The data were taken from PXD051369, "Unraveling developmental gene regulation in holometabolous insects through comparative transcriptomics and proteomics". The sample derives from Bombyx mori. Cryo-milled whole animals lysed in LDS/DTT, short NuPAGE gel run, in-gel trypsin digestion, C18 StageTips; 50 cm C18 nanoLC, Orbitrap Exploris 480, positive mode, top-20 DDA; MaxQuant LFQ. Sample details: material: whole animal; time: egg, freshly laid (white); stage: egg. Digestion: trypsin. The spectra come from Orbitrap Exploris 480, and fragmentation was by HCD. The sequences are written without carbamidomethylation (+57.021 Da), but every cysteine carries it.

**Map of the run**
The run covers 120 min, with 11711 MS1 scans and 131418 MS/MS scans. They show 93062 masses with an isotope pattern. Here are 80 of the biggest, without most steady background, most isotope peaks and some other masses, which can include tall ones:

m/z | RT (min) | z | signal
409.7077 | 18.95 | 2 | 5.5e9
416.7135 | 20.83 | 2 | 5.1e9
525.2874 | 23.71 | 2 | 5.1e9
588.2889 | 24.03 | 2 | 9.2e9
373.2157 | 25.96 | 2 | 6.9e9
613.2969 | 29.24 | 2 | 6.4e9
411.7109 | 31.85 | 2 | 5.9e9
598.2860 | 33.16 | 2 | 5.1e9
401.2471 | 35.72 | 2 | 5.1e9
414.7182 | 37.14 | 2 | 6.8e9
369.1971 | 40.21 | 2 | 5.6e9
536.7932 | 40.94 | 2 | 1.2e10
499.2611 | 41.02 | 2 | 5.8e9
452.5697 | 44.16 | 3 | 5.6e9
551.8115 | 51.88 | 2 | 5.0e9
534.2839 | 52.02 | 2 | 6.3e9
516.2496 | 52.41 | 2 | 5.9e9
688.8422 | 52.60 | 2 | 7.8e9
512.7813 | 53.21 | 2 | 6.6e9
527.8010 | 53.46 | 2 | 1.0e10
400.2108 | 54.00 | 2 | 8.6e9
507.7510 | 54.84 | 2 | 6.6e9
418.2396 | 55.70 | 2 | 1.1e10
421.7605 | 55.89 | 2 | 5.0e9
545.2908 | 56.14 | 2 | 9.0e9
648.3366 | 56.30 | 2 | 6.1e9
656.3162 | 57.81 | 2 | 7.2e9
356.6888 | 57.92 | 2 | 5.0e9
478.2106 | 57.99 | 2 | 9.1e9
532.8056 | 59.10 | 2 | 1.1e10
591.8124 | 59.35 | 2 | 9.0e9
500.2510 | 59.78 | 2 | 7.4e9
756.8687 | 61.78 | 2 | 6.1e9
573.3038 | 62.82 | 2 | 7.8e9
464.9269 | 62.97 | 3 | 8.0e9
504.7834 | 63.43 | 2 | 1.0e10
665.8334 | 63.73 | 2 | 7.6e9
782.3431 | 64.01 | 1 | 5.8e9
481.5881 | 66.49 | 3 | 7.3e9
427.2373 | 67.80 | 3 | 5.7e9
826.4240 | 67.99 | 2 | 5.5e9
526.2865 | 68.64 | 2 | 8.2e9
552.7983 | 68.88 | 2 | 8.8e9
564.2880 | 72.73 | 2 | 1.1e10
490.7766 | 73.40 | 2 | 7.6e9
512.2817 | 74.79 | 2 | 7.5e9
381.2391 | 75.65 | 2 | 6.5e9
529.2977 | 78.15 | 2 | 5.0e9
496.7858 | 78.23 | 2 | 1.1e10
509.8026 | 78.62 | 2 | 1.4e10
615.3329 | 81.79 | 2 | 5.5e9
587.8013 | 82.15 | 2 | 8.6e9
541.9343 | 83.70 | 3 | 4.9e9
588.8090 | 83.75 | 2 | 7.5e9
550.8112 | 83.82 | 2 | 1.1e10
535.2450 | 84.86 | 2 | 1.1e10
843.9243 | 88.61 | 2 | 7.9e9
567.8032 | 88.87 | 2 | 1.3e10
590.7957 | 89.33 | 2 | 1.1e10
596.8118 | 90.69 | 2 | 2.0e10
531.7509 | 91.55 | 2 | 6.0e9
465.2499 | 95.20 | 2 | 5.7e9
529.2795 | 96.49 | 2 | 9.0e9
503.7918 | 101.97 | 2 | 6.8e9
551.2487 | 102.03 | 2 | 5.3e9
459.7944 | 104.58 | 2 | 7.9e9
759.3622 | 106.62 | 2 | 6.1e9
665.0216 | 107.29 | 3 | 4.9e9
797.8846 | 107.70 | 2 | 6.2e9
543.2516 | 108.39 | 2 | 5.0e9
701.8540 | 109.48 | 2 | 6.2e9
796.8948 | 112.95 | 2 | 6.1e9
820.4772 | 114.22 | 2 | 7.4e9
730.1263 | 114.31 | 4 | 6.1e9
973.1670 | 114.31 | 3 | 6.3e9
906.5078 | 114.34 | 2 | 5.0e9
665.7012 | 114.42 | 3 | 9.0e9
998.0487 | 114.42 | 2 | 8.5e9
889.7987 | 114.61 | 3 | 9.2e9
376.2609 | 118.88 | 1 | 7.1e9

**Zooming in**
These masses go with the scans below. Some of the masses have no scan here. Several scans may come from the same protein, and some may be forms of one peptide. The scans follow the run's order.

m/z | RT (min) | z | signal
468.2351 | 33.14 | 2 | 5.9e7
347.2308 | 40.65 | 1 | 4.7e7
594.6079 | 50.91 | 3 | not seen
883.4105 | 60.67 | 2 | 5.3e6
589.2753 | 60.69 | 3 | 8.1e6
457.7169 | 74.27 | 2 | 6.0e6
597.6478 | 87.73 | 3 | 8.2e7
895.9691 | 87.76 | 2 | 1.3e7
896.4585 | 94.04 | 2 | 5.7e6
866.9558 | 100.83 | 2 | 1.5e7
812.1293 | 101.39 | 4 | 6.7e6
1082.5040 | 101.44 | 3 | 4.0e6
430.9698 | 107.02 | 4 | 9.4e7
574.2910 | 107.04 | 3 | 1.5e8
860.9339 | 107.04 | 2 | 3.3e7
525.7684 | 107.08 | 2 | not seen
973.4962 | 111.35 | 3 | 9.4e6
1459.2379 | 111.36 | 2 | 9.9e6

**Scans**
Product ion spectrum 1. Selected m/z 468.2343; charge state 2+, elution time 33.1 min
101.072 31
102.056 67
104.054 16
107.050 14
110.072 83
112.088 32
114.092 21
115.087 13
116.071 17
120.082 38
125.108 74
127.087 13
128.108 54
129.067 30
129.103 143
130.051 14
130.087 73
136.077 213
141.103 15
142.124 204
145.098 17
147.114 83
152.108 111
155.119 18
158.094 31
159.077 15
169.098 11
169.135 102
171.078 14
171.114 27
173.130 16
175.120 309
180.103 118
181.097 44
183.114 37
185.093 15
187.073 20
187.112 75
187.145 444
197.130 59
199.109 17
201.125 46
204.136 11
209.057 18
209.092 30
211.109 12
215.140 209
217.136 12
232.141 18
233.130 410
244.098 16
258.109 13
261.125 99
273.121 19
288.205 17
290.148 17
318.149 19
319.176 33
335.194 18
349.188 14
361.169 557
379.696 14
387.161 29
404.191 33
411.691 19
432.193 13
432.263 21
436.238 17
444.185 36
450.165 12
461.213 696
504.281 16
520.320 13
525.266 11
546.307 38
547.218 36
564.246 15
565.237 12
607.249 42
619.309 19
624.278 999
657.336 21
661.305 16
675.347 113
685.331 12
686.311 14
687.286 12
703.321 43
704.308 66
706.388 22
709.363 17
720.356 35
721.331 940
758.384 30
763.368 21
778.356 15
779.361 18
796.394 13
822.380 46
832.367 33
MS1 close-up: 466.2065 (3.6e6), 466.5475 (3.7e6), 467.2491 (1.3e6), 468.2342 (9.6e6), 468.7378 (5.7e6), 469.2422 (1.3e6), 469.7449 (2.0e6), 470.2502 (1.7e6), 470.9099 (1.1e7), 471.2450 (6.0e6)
Match: LTPYGNDR
How sure: firm, 99%
Also possible: nothing close
Peak labels: y1 = 175.120; y2 = 290.148; y3 = 404.191; y4 = 461.213; y5 = 624.278; y6 = 721.331; y6 2+ = 361.169; y7 = 822.380; y7 2+ = 411.691; b2 = 215.140; y1-NH3 = 158.094; y2-NH3 = 273.121; y3-NH3 = 387.161; y4-NH3 = 444.185; y5-NH3 = 607.249; y6-H2O = 703.321; y6-NH3 = 704.308; b2-H2O = 197.130; a2 = 187.145; internal TP-CO = 171.114; internal TP-H2O = 181.097; internal TP = 199.109; internal PY-CO = 233.130; internal PY = 261.125; internal PYG = 318.149; internal PYGN = 432.193; internal YGND = 450.165; internal PYGND = 547.218; imm(R-NH3) = 112.088; imm(Y) = 136.077

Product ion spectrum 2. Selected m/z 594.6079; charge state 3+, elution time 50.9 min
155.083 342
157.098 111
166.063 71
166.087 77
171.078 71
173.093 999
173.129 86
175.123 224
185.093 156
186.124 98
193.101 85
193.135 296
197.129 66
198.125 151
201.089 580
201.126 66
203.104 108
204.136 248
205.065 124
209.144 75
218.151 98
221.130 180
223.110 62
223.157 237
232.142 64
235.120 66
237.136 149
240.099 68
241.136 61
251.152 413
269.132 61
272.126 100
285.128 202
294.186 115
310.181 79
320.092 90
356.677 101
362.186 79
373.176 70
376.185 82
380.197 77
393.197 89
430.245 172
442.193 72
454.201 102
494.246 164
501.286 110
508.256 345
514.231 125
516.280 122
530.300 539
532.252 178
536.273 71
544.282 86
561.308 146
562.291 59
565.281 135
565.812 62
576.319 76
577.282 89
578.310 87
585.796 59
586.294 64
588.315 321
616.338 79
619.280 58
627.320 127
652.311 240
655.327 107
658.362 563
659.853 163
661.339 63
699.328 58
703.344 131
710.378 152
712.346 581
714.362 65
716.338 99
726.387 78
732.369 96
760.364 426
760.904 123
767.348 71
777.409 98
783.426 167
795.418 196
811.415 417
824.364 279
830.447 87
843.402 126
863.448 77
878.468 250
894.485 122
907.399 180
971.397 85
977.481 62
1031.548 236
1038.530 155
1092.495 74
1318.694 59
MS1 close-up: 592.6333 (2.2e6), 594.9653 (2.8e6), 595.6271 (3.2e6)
Match: HLEQFGVM(ox)GDSATAM(ox)R
How sure: firm, 99%
Also possible: nothing close
Peak labels: y1 = 175.123; y3 = 393.197; y4 = 494.246; y5 = 565.281; y6 = 652.311; y7 = 767.348; y8 = 824.364; y9 = 971.397; b2 = 251.152; b3 = 380.197; b4 = 508.256; b5 = 655.327; b6 = 712.346; b6 2+ = 356.677; b7 = 811.415; y4-CH4SO = 430.245; y5-CH4SO = 501.286; y6-CH4SO = 588.315; y7-CH4SO = 703.344; y8-CH4SO = 760.364; y9-CH4SO = 907.399; b3-H2O = 362.186; a2 = 223.157; a7 = 783.426; internal M(ox)GD = 320.092

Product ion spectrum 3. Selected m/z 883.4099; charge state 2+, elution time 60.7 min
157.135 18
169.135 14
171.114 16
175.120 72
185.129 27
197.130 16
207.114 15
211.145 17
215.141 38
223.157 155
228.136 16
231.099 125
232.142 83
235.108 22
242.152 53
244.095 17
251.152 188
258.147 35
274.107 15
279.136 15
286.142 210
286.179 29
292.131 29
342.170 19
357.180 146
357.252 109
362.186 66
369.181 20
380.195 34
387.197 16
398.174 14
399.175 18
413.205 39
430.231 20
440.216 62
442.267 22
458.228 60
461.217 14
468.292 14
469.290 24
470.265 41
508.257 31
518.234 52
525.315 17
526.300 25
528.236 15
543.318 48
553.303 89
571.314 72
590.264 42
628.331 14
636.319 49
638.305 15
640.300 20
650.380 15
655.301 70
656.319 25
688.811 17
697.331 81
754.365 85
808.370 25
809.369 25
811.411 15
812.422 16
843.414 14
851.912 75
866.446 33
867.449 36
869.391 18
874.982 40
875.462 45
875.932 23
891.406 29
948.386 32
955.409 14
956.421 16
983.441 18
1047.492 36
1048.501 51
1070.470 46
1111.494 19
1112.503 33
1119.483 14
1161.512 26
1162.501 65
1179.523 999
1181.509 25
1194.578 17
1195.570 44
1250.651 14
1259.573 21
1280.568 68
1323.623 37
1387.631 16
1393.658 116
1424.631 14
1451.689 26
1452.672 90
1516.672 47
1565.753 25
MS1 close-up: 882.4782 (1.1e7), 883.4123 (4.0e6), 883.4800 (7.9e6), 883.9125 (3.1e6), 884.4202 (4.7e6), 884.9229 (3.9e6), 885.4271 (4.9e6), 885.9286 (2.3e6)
Relative to scan 2, the neutral mass is about 16.00 Da lighter. Recurring here: that scan's b2, b3, b4, b7 and y1. Shifted by that mass: that scan's y6 to 636.319, y8 to 808.370, y9 to 955.409.
Match: HLEQFGVM(ox)GDSATAMR
How sure: good, 90%
Also possible: nothing close
Peak labels: y1 = 175.120; y6 = 636.319; y8 = 808.370; y9 = 955.409; y11 = 1111.494; b2 = 251.152; b3 = 380.195; b4 = 508.257; b7 = 811.411; y4-NH3 = 461.217; y9-CH4SO = 891.406; y11-CH4SO = 1047.492; b3-H2O = 362.186; b5-NH3 = 638.305; b10-H2O = 1112.503; a2 = 223.157; y8 13C = 809.369; y9 13C = 956.421

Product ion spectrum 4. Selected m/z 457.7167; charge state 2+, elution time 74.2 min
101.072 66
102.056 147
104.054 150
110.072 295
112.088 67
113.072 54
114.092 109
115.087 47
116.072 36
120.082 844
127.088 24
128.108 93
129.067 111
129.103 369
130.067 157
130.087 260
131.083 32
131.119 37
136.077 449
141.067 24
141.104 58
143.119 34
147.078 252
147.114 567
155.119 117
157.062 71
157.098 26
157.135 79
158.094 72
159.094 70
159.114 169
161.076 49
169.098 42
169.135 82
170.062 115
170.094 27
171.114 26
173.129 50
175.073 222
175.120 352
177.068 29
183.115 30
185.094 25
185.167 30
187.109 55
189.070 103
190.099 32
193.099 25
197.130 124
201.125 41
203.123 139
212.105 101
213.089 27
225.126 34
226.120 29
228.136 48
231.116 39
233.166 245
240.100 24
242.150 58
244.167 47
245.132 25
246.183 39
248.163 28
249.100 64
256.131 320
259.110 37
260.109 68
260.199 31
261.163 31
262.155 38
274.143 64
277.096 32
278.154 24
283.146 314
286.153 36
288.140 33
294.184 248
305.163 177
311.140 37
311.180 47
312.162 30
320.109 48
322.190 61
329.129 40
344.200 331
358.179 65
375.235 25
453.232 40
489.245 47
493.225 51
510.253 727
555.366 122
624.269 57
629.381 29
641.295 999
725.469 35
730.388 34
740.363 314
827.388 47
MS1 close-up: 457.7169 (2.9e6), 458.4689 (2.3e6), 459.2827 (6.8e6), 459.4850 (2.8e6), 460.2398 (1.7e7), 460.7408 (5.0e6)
Match: SSVMGMFR
How sure: firm, 99%
Also possible: nothing close
Peak labels: y1 = 175.120; y2 = 322.190; y3 = 453.232; y4 = 510.253; y5 = 641.295; y6 = 740.363; b2 = 175.073; b3 = 274.143; y1-NH3 = 158.094; y2-NH3 = 305.163; y4-NH3 = 493.225; y5-NH3 = 624.269; b2-H2O = 157.062; b3-H2O = 256.131; a2 = 147.078; internal SV-CO = 159.114; internal MG-CO = 161.076; internal SV-H2O = 169.098; internal SV = 187.109; internal MG = 189.070; internal VM-CO = 203.123; internal VM = 231.116; internal VMG = 288.140; imm(M) = 104.054; imm(R-NH3) = 112.088; imm(F) = 120.082

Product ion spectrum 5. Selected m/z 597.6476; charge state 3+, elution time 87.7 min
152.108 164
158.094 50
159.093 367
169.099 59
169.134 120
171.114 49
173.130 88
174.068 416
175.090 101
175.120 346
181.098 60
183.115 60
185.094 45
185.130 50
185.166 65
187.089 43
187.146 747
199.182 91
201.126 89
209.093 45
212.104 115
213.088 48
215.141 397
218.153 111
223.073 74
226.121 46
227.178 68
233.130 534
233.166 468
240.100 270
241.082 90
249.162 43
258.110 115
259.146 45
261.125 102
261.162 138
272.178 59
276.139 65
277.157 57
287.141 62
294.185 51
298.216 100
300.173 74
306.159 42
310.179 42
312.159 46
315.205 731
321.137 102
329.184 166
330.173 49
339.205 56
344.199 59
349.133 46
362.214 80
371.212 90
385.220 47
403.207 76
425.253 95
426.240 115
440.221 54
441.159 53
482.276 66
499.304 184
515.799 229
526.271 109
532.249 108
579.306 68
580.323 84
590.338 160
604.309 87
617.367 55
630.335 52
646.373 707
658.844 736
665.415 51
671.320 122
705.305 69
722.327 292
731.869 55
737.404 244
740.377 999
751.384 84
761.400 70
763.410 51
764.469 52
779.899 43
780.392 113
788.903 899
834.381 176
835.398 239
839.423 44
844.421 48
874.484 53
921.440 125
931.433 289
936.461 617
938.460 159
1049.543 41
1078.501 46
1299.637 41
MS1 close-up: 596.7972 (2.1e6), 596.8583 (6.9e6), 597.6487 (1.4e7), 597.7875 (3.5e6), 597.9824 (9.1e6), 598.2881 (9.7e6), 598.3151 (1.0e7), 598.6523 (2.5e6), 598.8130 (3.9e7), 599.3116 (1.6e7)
Relative to scan 1, the neutral mass is about 855.47 Da heavier. The peaks in common include scan 1's b2 and y1. Moved by the same mass, divided by the ion's charge: that scan's y6 2+ to 788.903 (y13 2+ here), y7 2+ to 839.423 (y14 2+ here).
Match: LTPYGNDRLDFPNIR
How sure: firm, 99%
Also possible: nothing close
Peak labels: y1 = 175.120; y4 = 499.304; y5 = 646.373; y6 = 761.400; y7 = 874.484; y8 2+ = 515.799; y10 2+ = 630.335; y11 2+ = 658.844; y12 2+ = 740.377; y13 2+ = 788.903; y13 3+ = 526.271; y14 2+ = 839.423; b2 = 215.141; y1-NH3 = 158.094; y3-NH3 = 385.220; y4-NH3 = 482.276; y12-NH3 2+ = 731.869; y13-H2O 2+ = 779.899; y13-NH3 2+ = 780.392; b3-H2O = 294.185; a2 = 187.146

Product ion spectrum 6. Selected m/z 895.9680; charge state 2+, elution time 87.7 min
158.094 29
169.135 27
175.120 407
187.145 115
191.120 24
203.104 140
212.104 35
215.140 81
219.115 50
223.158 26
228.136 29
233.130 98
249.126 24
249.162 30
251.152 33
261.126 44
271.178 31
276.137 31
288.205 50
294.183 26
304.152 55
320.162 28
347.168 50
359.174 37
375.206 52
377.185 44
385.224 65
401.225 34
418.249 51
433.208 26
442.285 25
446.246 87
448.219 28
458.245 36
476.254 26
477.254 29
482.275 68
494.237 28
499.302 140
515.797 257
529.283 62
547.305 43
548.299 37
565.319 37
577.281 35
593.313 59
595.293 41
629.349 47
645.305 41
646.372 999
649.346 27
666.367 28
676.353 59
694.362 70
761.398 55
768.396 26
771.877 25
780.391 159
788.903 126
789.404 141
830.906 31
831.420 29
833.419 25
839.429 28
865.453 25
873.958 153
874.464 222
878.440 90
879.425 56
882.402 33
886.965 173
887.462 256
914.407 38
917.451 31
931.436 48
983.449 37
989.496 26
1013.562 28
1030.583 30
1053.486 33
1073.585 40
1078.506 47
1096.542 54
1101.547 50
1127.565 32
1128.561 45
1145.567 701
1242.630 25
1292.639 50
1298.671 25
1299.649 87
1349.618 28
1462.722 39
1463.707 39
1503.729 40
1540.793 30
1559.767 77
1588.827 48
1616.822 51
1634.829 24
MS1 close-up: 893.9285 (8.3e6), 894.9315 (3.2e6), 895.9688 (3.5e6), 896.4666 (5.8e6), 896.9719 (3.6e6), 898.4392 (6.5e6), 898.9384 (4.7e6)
Same neutral mass as scan 5, in a different charge state and at about the same time. The peaks in common include scan 5's b2, y1, y4, y5, y6, y8 2+, y13 2+ and y14 2+.
Match: LTPYGNDRLDFPNIR
How sure: firm, 99%
Also possible: nothing close
Peak labels: y1 = 175.120; y2 = 288.205; y4 = 499.302; y5 = 646.372; y6 = 761.398; y8 = 1030.583; y8 2+ = 515.797; y13 2+ = 788.903; y14 2+ = 839.429; b2 = 215.140; b8 = 917.451; b10 = 1145.567; b11 = 1292.639; b13 = 1503.729; b14 = 1616.822; y1-NH3 = 158.094; y2-NH3 = 271.178; y3-NH3 = 385.224; y4-NH3 = 482.275; y5-NH3 = 629.349; y8-NH3 = 1013.562; y10-NH3 = 1242.630; y11-H2O = 1298.671; y11-NH3 = 1299.649; y12-NH3 = 1462.722; y13-NH3 = 1559.767; y13-NH3 2+ = 780.391; y14-NH3 2+ = 830.906; b3-H2O = 294.183; b10-H2O = 1127.565; a2 = 187.145; a14 = 1588.827; parent-H2O 2+ = 886.965; parent-NH3 2+ = 887.462; internal PN = 212.104; internal NI = 228.136; internal PY-CO = 233.130; internal PY = 261.126; internal FPN = 359.174; y13 2+ 13C = 789.404

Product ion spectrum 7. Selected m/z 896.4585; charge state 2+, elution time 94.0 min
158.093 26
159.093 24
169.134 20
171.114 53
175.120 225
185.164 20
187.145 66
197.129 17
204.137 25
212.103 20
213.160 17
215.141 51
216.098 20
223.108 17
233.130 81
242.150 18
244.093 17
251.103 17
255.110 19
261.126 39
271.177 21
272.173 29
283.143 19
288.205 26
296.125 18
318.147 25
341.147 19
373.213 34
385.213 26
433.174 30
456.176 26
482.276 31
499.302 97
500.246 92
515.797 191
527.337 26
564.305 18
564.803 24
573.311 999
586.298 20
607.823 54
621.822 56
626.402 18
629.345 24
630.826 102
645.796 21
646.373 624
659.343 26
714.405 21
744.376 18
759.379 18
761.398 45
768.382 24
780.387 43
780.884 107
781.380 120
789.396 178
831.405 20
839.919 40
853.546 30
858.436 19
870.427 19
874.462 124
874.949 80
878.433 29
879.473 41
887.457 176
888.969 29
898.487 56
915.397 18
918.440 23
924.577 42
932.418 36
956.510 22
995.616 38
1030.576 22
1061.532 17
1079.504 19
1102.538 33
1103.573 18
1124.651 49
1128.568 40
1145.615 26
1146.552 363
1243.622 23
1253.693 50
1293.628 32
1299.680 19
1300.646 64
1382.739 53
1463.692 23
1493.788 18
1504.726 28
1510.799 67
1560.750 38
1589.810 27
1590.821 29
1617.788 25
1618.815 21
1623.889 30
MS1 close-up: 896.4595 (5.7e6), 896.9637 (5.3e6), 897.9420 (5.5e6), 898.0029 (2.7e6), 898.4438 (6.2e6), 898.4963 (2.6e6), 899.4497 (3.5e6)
Compared with scan 6, the neutral mass is about 0.98 Da heavier. Shared peaks include scan 6's b2, y1, y2, y4, y5, y6 and y8 2+. Moved by the same mass, divided by the ion's charge: that scan's b8 to 918.440, b10 to 1146.552, b11 to 1293.628, b13 to 1504.726, y13 2+ to 789.396.
Match: LTPYGN(deam)DRLDFPNIR
How sure: firm, 99%
Also possible: nothing close
Peak labels: y1 = 175.120; y2 = 288.205; y4 = 499.302; y5 = 646.373; y6 = 761.398; y8 2+ = 515.797; y9 = 1145.615; y9 2+ = 573.311; y10 2+ = 630.826; y13 2+ = 789.396; y14 2+ = 839.919; b2 = 215.141; b8 = 918.440; b10 = 1146.552; b11 = 1293.628; b13 = 1504.726; y1-NH3 = 158.093; y2-NH3 = 271.177; y4-NH3 = 482.276; y5-NH3 = 629.345; y6-NH3 = 744.376; y9-H2O 2+ = 564.305; y9-NH3 2+ = 564.803; y10-NH3 = 1243.622; y10-H2O 2+ = 621.822; y11-NH3 = 1300.646; y12-NH3 = 1463.692; y13-NH3 = 1560.750; y13-H2O 2+ = 780.387; y13-NH3 2+ = 780.884; y14-NH3 2+ = 831.405; b2-H2O = 197.129; a2 = 187.145; parent-H2O 2+ = 887.457; internal PN = 212.103; internal PY-CO = 233.130; internal PY = 261.126; internal PYG = 318.147; internal PYGN(deam) = 433.174; y13-NH3 2+ 13C = 781.380

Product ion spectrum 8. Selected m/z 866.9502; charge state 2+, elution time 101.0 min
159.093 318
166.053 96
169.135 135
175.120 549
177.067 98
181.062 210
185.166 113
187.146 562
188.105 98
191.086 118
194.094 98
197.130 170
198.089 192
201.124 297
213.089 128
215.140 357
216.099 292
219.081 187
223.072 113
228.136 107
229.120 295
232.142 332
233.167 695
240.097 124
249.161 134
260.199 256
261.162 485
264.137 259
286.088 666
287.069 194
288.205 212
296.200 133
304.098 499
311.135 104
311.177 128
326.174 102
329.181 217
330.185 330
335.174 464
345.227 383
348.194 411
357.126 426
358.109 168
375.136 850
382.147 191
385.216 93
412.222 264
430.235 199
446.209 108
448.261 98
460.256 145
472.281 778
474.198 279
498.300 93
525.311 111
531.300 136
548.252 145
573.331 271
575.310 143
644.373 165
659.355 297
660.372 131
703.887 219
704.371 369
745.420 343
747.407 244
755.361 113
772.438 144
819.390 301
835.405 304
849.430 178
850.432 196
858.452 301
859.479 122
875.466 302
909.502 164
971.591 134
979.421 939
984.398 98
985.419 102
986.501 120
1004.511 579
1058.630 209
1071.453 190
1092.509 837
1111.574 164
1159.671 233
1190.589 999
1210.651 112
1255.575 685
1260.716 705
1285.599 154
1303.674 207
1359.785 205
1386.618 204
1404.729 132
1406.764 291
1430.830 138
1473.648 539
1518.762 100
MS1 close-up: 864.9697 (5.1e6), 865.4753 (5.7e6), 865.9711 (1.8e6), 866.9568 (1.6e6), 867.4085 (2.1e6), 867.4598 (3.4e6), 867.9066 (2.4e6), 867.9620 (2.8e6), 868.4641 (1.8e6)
Match: TLNTLWEQSTVDLGR
How sure: firm, 99%
Also possible: nothing close
Peak labels: y1 = 175.120; y2 = 232.142; y3 = 345.227; y4 = 460.256; y6 = 660.372; y7 = 747.407; y8 = 875.466; y9 = 1004.511; y10 = 1190.589; y11 = 1303.674; y12 = 1404.729; y13 = 1518.762; b2 = 215.140; b3 = 329.181; b4 = 430.235; b8 = 986.501; b2-H2O = 197.130; b3-H2O = 311.177; b4-H2O = 412.222; b5-H2O = 525.311; a2 = 187.146; imm(W) = 159.093

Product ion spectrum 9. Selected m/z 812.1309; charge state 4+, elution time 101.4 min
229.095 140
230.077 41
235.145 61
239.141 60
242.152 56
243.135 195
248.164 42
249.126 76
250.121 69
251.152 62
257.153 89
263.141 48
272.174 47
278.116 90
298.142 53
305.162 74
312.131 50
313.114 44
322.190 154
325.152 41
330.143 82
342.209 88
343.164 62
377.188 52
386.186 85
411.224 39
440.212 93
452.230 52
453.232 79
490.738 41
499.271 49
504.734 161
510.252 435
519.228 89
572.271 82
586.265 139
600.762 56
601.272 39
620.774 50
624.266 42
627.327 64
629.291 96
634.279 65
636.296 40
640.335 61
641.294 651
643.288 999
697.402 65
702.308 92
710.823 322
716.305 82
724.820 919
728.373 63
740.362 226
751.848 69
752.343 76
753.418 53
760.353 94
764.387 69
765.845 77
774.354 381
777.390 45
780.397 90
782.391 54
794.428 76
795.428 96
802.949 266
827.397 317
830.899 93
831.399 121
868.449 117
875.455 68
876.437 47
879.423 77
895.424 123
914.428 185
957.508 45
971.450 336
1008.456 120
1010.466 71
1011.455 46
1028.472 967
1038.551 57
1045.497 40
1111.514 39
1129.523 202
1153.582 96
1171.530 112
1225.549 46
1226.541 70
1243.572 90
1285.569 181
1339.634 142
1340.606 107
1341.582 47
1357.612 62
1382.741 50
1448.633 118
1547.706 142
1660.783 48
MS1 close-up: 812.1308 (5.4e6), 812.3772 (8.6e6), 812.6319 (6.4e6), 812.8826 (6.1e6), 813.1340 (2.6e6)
Compared with scan 4, the neutral mass is about 2331.08 Da heavier. Shared peaks include that scan's y2, y3, y4, y5 and y6.
Match: FTHLQHDEYNYVIEVNNTGGSSVMGMFR
How sure: firm, 99%
Also possible: nothing close
Peak labels: y2 = 322.190; y3 = 453.232; y4 = 510.252; y5 = 641.294; y6 = 740.362; y7 = 827.397; y8 = 914.428; y9 = 971.450; y10 = 1028.472; y11 = 1129.523; y12 = 1243.572; y13 = 1357.612; b2 = 249.126; b3 = 386.186; b4 = 499.271; b5 = 627.327; b6 = 764.387; b7 = 879.423; b7 2+ = 440.212; b8 = 1008.456; b8 2+ = 504.734; b9 = 1171.530; b9 2+ = 586.265; b10 = 1285.569; b10 2+ = 643.288; b11 = 1448.633; b11 2+ = 724.820; b12 = 1547.706; b12 2+ = 774.354; b13 = 1660.783; b13 2+ = 830.899; b14 2+ = 895.424; y2-NH3 = 305.162; y5-NH3 = 624.266; y10-H2O = 1010.466; y10-NH3 = 1011.455; y11-H2O = 1111.514; y12-H2O = 1225.549; y12-NH3 = 1226.541; b10-H2O 2+ = 634.279; b11-NH3 2+ = 716.305; b12-NH3 2+ = 765.845; internal NN = 229.095; internal YV-CO = 235.145; internal LQ = 242.152; internal IE = 243.135; internal YN-CO = 250.121; internal HL = 251.152; internal YV = 263.141; internal YN = 278.116; internal NNT-H2O = 312.131; internal EVN-H2O = 325.152; internal NNT = 330.143; internal EVN = 343.164; b13 2+ 13C = 831.399

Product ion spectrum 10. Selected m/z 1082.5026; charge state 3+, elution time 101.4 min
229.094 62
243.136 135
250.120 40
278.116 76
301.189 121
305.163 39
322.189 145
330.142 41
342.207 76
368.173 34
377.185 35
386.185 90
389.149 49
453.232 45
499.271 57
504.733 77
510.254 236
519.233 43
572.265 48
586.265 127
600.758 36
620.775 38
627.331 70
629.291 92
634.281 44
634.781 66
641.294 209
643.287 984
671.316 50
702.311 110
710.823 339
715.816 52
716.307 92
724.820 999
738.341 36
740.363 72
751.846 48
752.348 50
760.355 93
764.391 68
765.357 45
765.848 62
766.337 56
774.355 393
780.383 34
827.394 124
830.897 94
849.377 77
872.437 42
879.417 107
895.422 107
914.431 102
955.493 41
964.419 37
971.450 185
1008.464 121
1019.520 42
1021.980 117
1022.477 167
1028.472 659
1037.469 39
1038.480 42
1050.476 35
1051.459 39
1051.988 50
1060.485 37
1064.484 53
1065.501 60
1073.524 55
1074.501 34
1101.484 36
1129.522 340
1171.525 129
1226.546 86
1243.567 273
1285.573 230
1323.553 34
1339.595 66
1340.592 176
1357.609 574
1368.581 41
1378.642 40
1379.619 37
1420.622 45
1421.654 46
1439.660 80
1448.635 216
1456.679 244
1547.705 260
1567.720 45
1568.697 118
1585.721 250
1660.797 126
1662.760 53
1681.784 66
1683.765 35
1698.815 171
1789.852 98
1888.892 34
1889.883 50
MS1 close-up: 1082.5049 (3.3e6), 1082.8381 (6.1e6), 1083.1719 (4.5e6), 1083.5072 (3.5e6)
The same neutral mass as scan 9, in a different charge state and at about the same time. Shared peaks include that scan's y6, y7, y8, y9, y10, y11, y12 and y13.
Match: FTHLQHDEYNYVIEVNNTGGSSVMGMFR
How sure: firm, 99%
Also possible: nothing close
Peak labels: y2 = 322.189; y3 = 453.232; y4 = 510.254; y5 = 641.294; y6 = 740.363; y7 = 827.394; y8 = 914.431; y9 = 971.450; y10 = 1028.472; y11 = 1129.522; y12 = 1243.567; y13 = 1357.609; y14 = 1456.679; y15 = 1585.721; y16 = 1698.815; b3 = 386.185; b4 = 499.271; b5 = 627.331; b6 = 764.391; b7 = 879.417; b8 = 1008.464; b8 2+ = 504.733; b9 = 1171.525; b9 2+ = 586.265; b10 = 1285.573; b10 2+ = 643.287; b11 = 1448.635; b11 2+ = 724.820; b12 = 1547.705; b12 2+ = 774.355; b13 = 1660.797; b13 2+ = 830.897; b14 2+ = 895.422; b15 = 1888.892; y2-NH3 = 305.163; y12-NH3 = 1226.546; y13-H2O = 1339.595; y13-NH3 = 1340.592; y14-NH3 = 1439.660; y15-H2O = 1567.720; y15-NH3 = 1568.697; y16-NH3 = 1681.784; y25-H2O 2+ = 1421.654; b3-H2O = 368.173; b10-H2O 2+ = 634.281; b10-NH3 2+ = 634.781; b11-H2O 2+ = 715.816; b11-NH3 2+ = 716.307; b12-H2O 2+ = 765.357; b12-NH3 2+ = 765.848; b17-NH3 2+ = 1050.476; internal NN = 229.094; internal IE = 243.136; internal YN-CO = 250.120; internal YN = 278.116; internal NNT = 330.142; internal VIE = 342.207; internal NYV = 377.185; b15 13C = 1889.883

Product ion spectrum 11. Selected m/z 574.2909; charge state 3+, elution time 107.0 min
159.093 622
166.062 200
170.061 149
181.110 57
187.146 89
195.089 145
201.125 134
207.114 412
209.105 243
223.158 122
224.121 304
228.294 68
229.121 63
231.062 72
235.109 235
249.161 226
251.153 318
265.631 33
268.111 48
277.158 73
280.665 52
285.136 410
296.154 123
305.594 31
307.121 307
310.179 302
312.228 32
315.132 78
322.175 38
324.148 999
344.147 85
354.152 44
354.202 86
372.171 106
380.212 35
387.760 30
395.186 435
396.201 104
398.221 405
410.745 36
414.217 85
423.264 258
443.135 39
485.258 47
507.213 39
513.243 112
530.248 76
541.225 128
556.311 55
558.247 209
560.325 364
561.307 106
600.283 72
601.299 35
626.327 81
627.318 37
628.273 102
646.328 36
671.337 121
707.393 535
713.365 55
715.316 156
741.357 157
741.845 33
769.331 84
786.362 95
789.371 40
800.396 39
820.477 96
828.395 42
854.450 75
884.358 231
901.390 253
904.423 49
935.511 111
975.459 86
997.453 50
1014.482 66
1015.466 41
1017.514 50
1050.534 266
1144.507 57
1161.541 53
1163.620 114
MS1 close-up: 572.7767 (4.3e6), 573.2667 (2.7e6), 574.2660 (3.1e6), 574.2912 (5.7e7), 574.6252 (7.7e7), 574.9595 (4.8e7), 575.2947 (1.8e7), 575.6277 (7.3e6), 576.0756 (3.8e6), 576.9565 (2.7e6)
Match: WHAYIDDIFHLYK
How sure: firm, 99%
Also possible: nothing close
Peak labels: y2 = 310.179; y3 = 423.264; y4 = 560.325; y4 2+ = 280.665; y5 = 707.393; y5 2+ = 354.202; y6 = 820.477; y6 2+ = 410.745; y7 = 935.511; y8 = 1050.534; y9 = 1163.620; b2 = 324.148; b3 = 395.186; b4 = 558.247; b5 = 671.337; b6 = 786.362; b7 = 901.390; b8 = 1014.482; b9 = 1161.541; a2 = 296.154; internal HA-CO = 181.110; internal ID-CO = 201.125; internal AY-CO = 207.114; internal HA = 209.105; internal HL-CO = 223.158; internal ID = 229.121; internal DD = 231.062; internal AY = 235.109; internal YI-CO = 249.161; internal HL = 251.153; internal YI = 277.158; internal FH = 285.136; internal IDD = 344.147; internal HAY = 372.171; internal IFH = 398.221; internal HLY = 414.217; internal HAYI = 485.258; internal YIDD = 507.213; imm(W) = 159.093

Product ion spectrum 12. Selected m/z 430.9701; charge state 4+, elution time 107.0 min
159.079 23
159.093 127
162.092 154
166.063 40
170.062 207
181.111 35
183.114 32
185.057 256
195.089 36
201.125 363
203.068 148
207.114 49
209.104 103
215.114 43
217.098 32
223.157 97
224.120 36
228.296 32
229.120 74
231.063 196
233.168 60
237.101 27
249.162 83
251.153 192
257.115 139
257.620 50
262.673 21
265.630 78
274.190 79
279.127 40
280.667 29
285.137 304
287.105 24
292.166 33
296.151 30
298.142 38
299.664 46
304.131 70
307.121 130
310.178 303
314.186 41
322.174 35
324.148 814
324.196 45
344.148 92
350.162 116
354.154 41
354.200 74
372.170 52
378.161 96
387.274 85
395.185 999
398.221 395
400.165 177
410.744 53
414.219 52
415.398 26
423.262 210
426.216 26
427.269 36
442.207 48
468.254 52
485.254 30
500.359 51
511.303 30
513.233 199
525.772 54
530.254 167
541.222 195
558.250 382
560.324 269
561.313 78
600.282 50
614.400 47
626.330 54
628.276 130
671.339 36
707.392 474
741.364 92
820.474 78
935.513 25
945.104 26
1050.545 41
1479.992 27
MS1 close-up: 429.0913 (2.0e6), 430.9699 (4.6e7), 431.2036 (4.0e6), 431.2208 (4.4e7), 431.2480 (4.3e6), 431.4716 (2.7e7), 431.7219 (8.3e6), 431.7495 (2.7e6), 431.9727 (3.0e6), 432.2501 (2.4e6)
Same neutral mass as scan 11, in a different charge state and at about the same time. The peaks in common include scan 11's y4, y4 2+, y5, y5 2+, y6, y6 2+, y7 and y8.
Match: WHAYIDDIFHLYK
How sure: firm, 99%
Also possible: nothing close
Peak labels: y2 = 310.178; y3 = 423.262; y4 = 560.324; y4 2+ = 280.667; y5 = 707.392; y5 2+ = 354.200; y6 = 820.474; y6 2+ = 410.744; y7 = 935.513; y7 2+ = 468.254; y8 = 1050.545; y8 2+ = 525.772; b2 = 324.148; b3 = 395.185; b4 = 558.250; b5 = 671.339; y2-H2O = 292.166; a2 = 296.151; a4 = 530.254; internal HA-CO = 181.111; internal ID-CO = 201.125; internal DD-CO = 203.068; internal HA = 209.104; internal HL-CO = 223.157; internal ID = 229.120; internal DD = 231.063; internal HL = 251.153; internal FH = 285.137; internal IDD = 344.148; internal HAY = 372.170; internal IFH = 398.221; internal HLY = 414.219; internal HAYI = 485.254; internal IFHL = 511.303; imm(W) = 159.093

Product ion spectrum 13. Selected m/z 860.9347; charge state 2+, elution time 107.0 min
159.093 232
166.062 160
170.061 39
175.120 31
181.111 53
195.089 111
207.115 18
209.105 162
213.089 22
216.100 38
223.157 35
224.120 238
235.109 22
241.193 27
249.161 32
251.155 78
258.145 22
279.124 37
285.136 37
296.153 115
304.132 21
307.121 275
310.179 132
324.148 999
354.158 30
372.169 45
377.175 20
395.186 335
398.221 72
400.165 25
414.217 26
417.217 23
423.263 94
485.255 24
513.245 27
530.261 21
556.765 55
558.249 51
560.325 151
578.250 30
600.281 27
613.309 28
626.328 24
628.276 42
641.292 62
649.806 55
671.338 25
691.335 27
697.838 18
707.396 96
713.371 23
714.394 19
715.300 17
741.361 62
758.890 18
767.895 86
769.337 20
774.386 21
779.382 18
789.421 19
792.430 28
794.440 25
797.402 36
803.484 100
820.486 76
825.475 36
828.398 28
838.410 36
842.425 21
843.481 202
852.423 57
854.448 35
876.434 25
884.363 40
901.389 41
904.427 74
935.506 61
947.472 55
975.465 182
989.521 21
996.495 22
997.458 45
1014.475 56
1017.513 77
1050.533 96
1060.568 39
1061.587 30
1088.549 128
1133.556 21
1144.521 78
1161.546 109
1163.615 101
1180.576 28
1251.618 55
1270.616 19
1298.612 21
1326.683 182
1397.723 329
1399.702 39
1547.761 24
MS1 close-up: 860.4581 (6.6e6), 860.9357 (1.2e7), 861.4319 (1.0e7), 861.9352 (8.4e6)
The same neutral mass as scan 12, at another charge and at about the same time. Recurring here: scan 12's b5, y2, y3, y4, y5, y6, y7 and y8.
Match: WHAYIDDIFHLYK
How sure: firm, 99%
Also possible: nothing close
Peak labels: y2 = 310.179; y3 = 423.263; y4 = 560.325; y5 = 707.396; y6 = 820.486; y7 = 935.506; y8 = 1050.533; y9 = 1163.615; y10 = 1326.683; y11 = 1397.723; y12 2+ = 767.895; b2 = 324.148; b3 = 395.186; b4 = 558.249; b5 = 671.338; b7 = 901.389; b8 = 1014.475; b9 = 1161.546; b10 = 1298.612; b10 2+ = 649.806; y12-H2O 2+ = 758.890; b3-H2O = 377.175; a2 = 296.153; a9 = 1133.556; a10 = 1270.616; parent-NH3 2+ = 852.423; internal HA-CO = 181.111; internal AY-CO = 207.115; internal HA = 209.105; internal HL-CO = 223.157; internal AY = 235.109; internal HL = 251.155; internal FH = 285.136; internal HAY = 372.169; internal IFH = 398.221; internal HLY = 414.217; internal HAYI = 485.255; imm(W) = 159.093

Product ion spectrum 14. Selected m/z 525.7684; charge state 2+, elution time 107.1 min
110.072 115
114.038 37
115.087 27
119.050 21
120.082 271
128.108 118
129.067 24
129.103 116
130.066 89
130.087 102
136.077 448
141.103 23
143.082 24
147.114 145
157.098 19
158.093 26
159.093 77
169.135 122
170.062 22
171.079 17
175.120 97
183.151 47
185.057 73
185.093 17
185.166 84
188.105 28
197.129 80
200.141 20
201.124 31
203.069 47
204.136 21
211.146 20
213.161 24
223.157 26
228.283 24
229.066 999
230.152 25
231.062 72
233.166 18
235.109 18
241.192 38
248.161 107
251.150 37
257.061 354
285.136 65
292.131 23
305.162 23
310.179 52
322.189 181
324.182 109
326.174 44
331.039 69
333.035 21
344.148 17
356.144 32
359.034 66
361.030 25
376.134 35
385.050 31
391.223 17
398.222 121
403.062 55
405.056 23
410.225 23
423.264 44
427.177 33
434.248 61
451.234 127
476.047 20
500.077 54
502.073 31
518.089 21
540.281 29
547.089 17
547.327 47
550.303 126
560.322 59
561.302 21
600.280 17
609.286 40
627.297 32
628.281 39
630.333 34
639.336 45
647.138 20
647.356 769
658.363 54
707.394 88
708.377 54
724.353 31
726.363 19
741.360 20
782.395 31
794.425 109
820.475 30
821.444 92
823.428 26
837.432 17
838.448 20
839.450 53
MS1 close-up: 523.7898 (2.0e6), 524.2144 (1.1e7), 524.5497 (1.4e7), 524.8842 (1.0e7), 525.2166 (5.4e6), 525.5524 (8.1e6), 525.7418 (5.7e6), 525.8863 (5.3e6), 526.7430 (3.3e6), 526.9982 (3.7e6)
Compared with scan 11, this peptide measures about 670.33 Da lighter. Recurring here: that scan's y2, y3, y4, y5 and y6. Moved by the same mass: scan 11's b7 to 231.062 (b2 here), b8 to 344.148 (b3 here).
Match: DDIFHLYK
How sure: good, 85%
Also possible: something else [speculative, 15%]
Peak labels: y1 = 147.114; y2 = 310.179; y3 = 423.264; y4 = 560.322; y5 = 707.394; y6 = 820.475; b2 = 231.062; b3 = 344.148; b5 = 628.281; b6 = 741.360; y1-H2O = 129.103; y1-NH3 = 130.087; a2 = 203.069; a5 = 600.280; internal IFH = 398.222; imm(H) = 110.072; imm(F) = 120.082; imm(Y) = 136.077

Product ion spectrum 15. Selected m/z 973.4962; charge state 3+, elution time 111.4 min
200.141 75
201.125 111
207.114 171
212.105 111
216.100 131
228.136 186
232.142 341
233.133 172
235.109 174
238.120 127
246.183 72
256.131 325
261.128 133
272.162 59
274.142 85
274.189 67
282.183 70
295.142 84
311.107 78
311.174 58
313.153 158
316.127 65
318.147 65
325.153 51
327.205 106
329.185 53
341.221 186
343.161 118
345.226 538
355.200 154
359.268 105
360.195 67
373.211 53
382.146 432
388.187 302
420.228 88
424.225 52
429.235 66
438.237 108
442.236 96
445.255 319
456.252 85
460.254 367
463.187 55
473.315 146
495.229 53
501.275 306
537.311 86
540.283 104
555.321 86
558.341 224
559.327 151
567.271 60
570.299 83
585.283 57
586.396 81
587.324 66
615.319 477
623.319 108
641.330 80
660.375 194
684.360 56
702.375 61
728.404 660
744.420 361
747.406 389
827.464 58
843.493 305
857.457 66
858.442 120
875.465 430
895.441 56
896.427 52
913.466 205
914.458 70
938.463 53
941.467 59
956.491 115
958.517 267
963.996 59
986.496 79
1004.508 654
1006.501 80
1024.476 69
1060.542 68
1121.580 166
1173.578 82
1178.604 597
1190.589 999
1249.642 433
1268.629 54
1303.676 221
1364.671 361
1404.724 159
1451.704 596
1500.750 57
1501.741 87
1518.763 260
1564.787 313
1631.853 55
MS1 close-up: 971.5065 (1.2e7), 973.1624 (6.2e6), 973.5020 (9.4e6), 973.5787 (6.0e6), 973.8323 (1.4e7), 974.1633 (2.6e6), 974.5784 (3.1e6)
Match: VSSVSIEGGGTPNTLNTLWEQSTVDLGR with an M+1 precursor
How sure: firm, 99%
Also possible: nothing close
Peak labels: y2 = 232.142; y3 = 345.226; y4 = 460.254; y5 = 559.327; y6 = 660.375; y7 = 747.406; y8 = 875.465; y8 2+ = 438.237; y9 = 1004.508; y10 = 1190.589; y11 = 1303.676; y12 = 1404.724; y13 = 1518.763; y14 = 1631.853; b3 = 274.142; b4 = 373.211; b7 = 702.375; y8-H2O = 857.457; y8-NH3 = 858.442; y8-H2O 2+ = 429.235; y9-H2O = 986.496; y13-H2O = 1500.750; y13-NH3 = 1501.741; y17-NH3 2+ = 963.996; b3-H2O = 256.131; b4-H2O = 355.200; b5-H2O = 442.236; b6-H2O = 555.321; b7-H2O = 684.360; b14-H2O = 1268.629; internal GGT = 216.100; internal TPN-H2O = 295.142; internal NTL-H2O = 311.174; internal TPN = 313.153; internal NTL = 329.185; internal PNTLN = 540.283; internal PNTLNT = 641.330

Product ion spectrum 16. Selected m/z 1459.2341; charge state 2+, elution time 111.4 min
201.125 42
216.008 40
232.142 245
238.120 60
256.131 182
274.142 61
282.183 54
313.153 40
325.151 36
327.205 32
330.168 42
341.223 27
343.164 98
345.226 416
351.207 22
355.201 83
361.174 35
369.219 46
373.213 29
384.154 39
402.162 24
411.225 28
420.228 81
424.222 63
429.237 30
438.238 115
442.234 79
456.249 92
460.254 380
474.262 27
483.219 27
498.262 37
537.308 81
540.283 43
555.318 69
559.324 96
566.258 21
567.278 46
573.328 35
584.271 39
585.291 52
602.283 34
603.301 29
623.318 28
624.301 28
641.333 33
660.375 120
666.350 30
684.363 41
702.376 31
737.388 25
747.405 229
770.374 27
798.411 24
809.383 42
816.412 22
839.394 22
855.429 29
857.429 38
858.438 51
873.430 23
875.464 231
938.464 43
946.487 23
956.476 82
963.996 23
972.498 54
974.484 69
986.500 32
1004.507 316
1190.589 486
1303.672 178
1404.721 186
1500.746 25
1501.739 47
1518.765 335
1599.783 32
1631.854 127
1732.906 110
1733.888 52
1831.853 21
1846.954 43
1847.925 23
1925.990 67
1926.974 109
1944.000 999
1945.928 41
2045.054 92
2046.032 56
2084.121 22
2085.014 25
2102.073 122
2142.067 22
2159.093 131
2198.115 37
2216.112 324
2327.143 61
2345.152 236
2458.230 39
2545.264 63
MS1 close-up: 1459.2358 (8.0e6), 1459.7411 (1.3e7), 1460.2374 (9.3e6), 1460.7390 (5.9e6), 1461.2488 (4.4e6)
Compared with scan 8, the neutral mass is about 1184.57 Da heavier. Shared peaks include that scan's y6, y7, y8, y9, y10, y11, y12 and y13.
Match: VSSVSIEGGGTPNTLNTLWEQSTVDLGR
How sure: firm, 99%
Also possible: nothing close
Peak labels: y2 = 232.142; y3 = 345.226; y4 = 460.254; y5 = 559.324; y6 = 660.375; y7 = 747.405; y8 = 875.464; y9 = 1004.507; y10 = 1190.589; y11 = 1303.672; y12 = 1404.721; y13 = 1518.765; y14 = 1631.854; y15 = 1732.906; y16 = 1846.954; y17 = 1944.000; y17 2+ = 972.498; y18 = 2045.054; y19 = 2102.073; y20 = 2159.093; y21 = 2216.112; y22 = 2345.152; y24 = 2545.264; b3 = 274.142; b4 = 373.213; b6 = 573.328; b7 = 702.376; b9 = 816.412; b10 = 873.430; b11 = 974.484; b24 = 2458.230; y8-NH3 = 858.438; y9-H2O = 986.500; y13-H2O = 1500.746; y13-NH3 = 1501.739; y17-H2O = 1925.990; y17-NH3 = 1926.974; y17-NH3 2+ = 963.996; y20-NH3 = 2142.067; y21-H2O = 2198.115; y22-H2O = 2327.143; b3-H2O = 256.131; b4-H2O = 355.201; b5-H2O = 442.234; b6-H2O = 555.318; b7-H2O = 684.363; b9-H2O = 798.411; b10-H2O = 855.429; b11-H2O = 956.476; a11 = 946.487; internal SI = 201.125; internal TPN = 313.153; internal SIE = 330.168; internal SSVS = 361.174; internal VSIE = 429.237; internal PNTLN = 540.283; internal PNTLNT = 641.333

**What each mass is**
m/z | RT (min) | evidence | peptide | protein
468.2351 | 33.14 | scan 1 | LTPYGNDR | Phenoloxidase subunit 1 (Q27451)
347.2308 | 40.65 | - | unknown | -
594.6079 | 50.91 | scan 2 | HLEQFGVM(ox)GDSATAM(ox)R | Phenoloxidase subunit 1 (Q27451)
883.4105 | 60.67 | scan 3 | HLEQFGVM(ox)GDSATAMR | Phenoloxidase subunit 1 (Q27451)
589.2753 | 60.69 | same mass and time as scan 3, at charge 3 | HLEQFGVM(ox)GDSATAMR | Phenoloxidase subunit 1 (Q27451)
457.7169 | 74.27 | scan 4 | SSVMGMFR | Phenoloxidase subunit 1 (Q27451)
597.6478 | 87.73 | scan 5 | LTPYGNDRLDFPNIR | Phenoloxidase subunit 1 (Q27451)
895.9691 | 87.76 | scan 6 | LTPYGNDRLDFPNIR | Phenoloxidase subunit 1 (Q27451)
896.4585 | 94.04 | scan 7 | LTPYGN(deam)DRLDFPNIR | Phenoloxidase subunit 1 (Q27451)
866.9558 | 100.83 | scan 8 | TLNTLWEQSTVDLGR | Phenoloxidase subunit 1 (Q27451)
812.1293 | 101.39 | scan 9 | FTHLQHDEYNYVIEVNNTGGSSVMGMFR | Phenoloxidase subunit 1 (Q27451)
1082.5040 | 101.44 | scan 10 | FTHLQHDEYNYVIEVNNTGGSSVMGMFR | Phenoloxidase subunit 1 (Q27451)
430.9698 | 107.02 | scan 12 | WHAYIDDIFHLYK | Phenoloxidase subunit 1 (Q27451)
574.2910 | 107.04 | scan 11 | WHAYIDDIFHLYK | Phenoloxidase subunit 1 (Q27451)
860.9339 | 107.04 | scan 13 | WHAYIDDIFHLYK | Phenoloxidase subunit 1 (Q27451)
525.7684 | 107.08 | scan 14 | DDIFHLYK | Phenoloxidase subunit 1 (Q27451)
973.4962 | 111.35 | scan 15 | VSSVSIEGGGTPNTLNTLWEQSTVDLGR with an M+1 precursor | Phenoloxidase subunit 1 (Q27451)
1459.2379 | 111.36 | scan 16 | VSSVSIEGGGTPNTLNTLWEQSTVDLGR | Phenoloxidase subunit 1 (Q27451)

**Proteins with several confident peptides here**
- Scans 1, 2, 3, 4, 5, 6, 7, 8, 9, 10, 11, 12, 13, 14, 15 and 16: 9 peptides of Phenoloxidase subunit 1 (Q27451). These scans cover residues 383-398, 405-417, 420-462 and 476-503 of its 685 residues.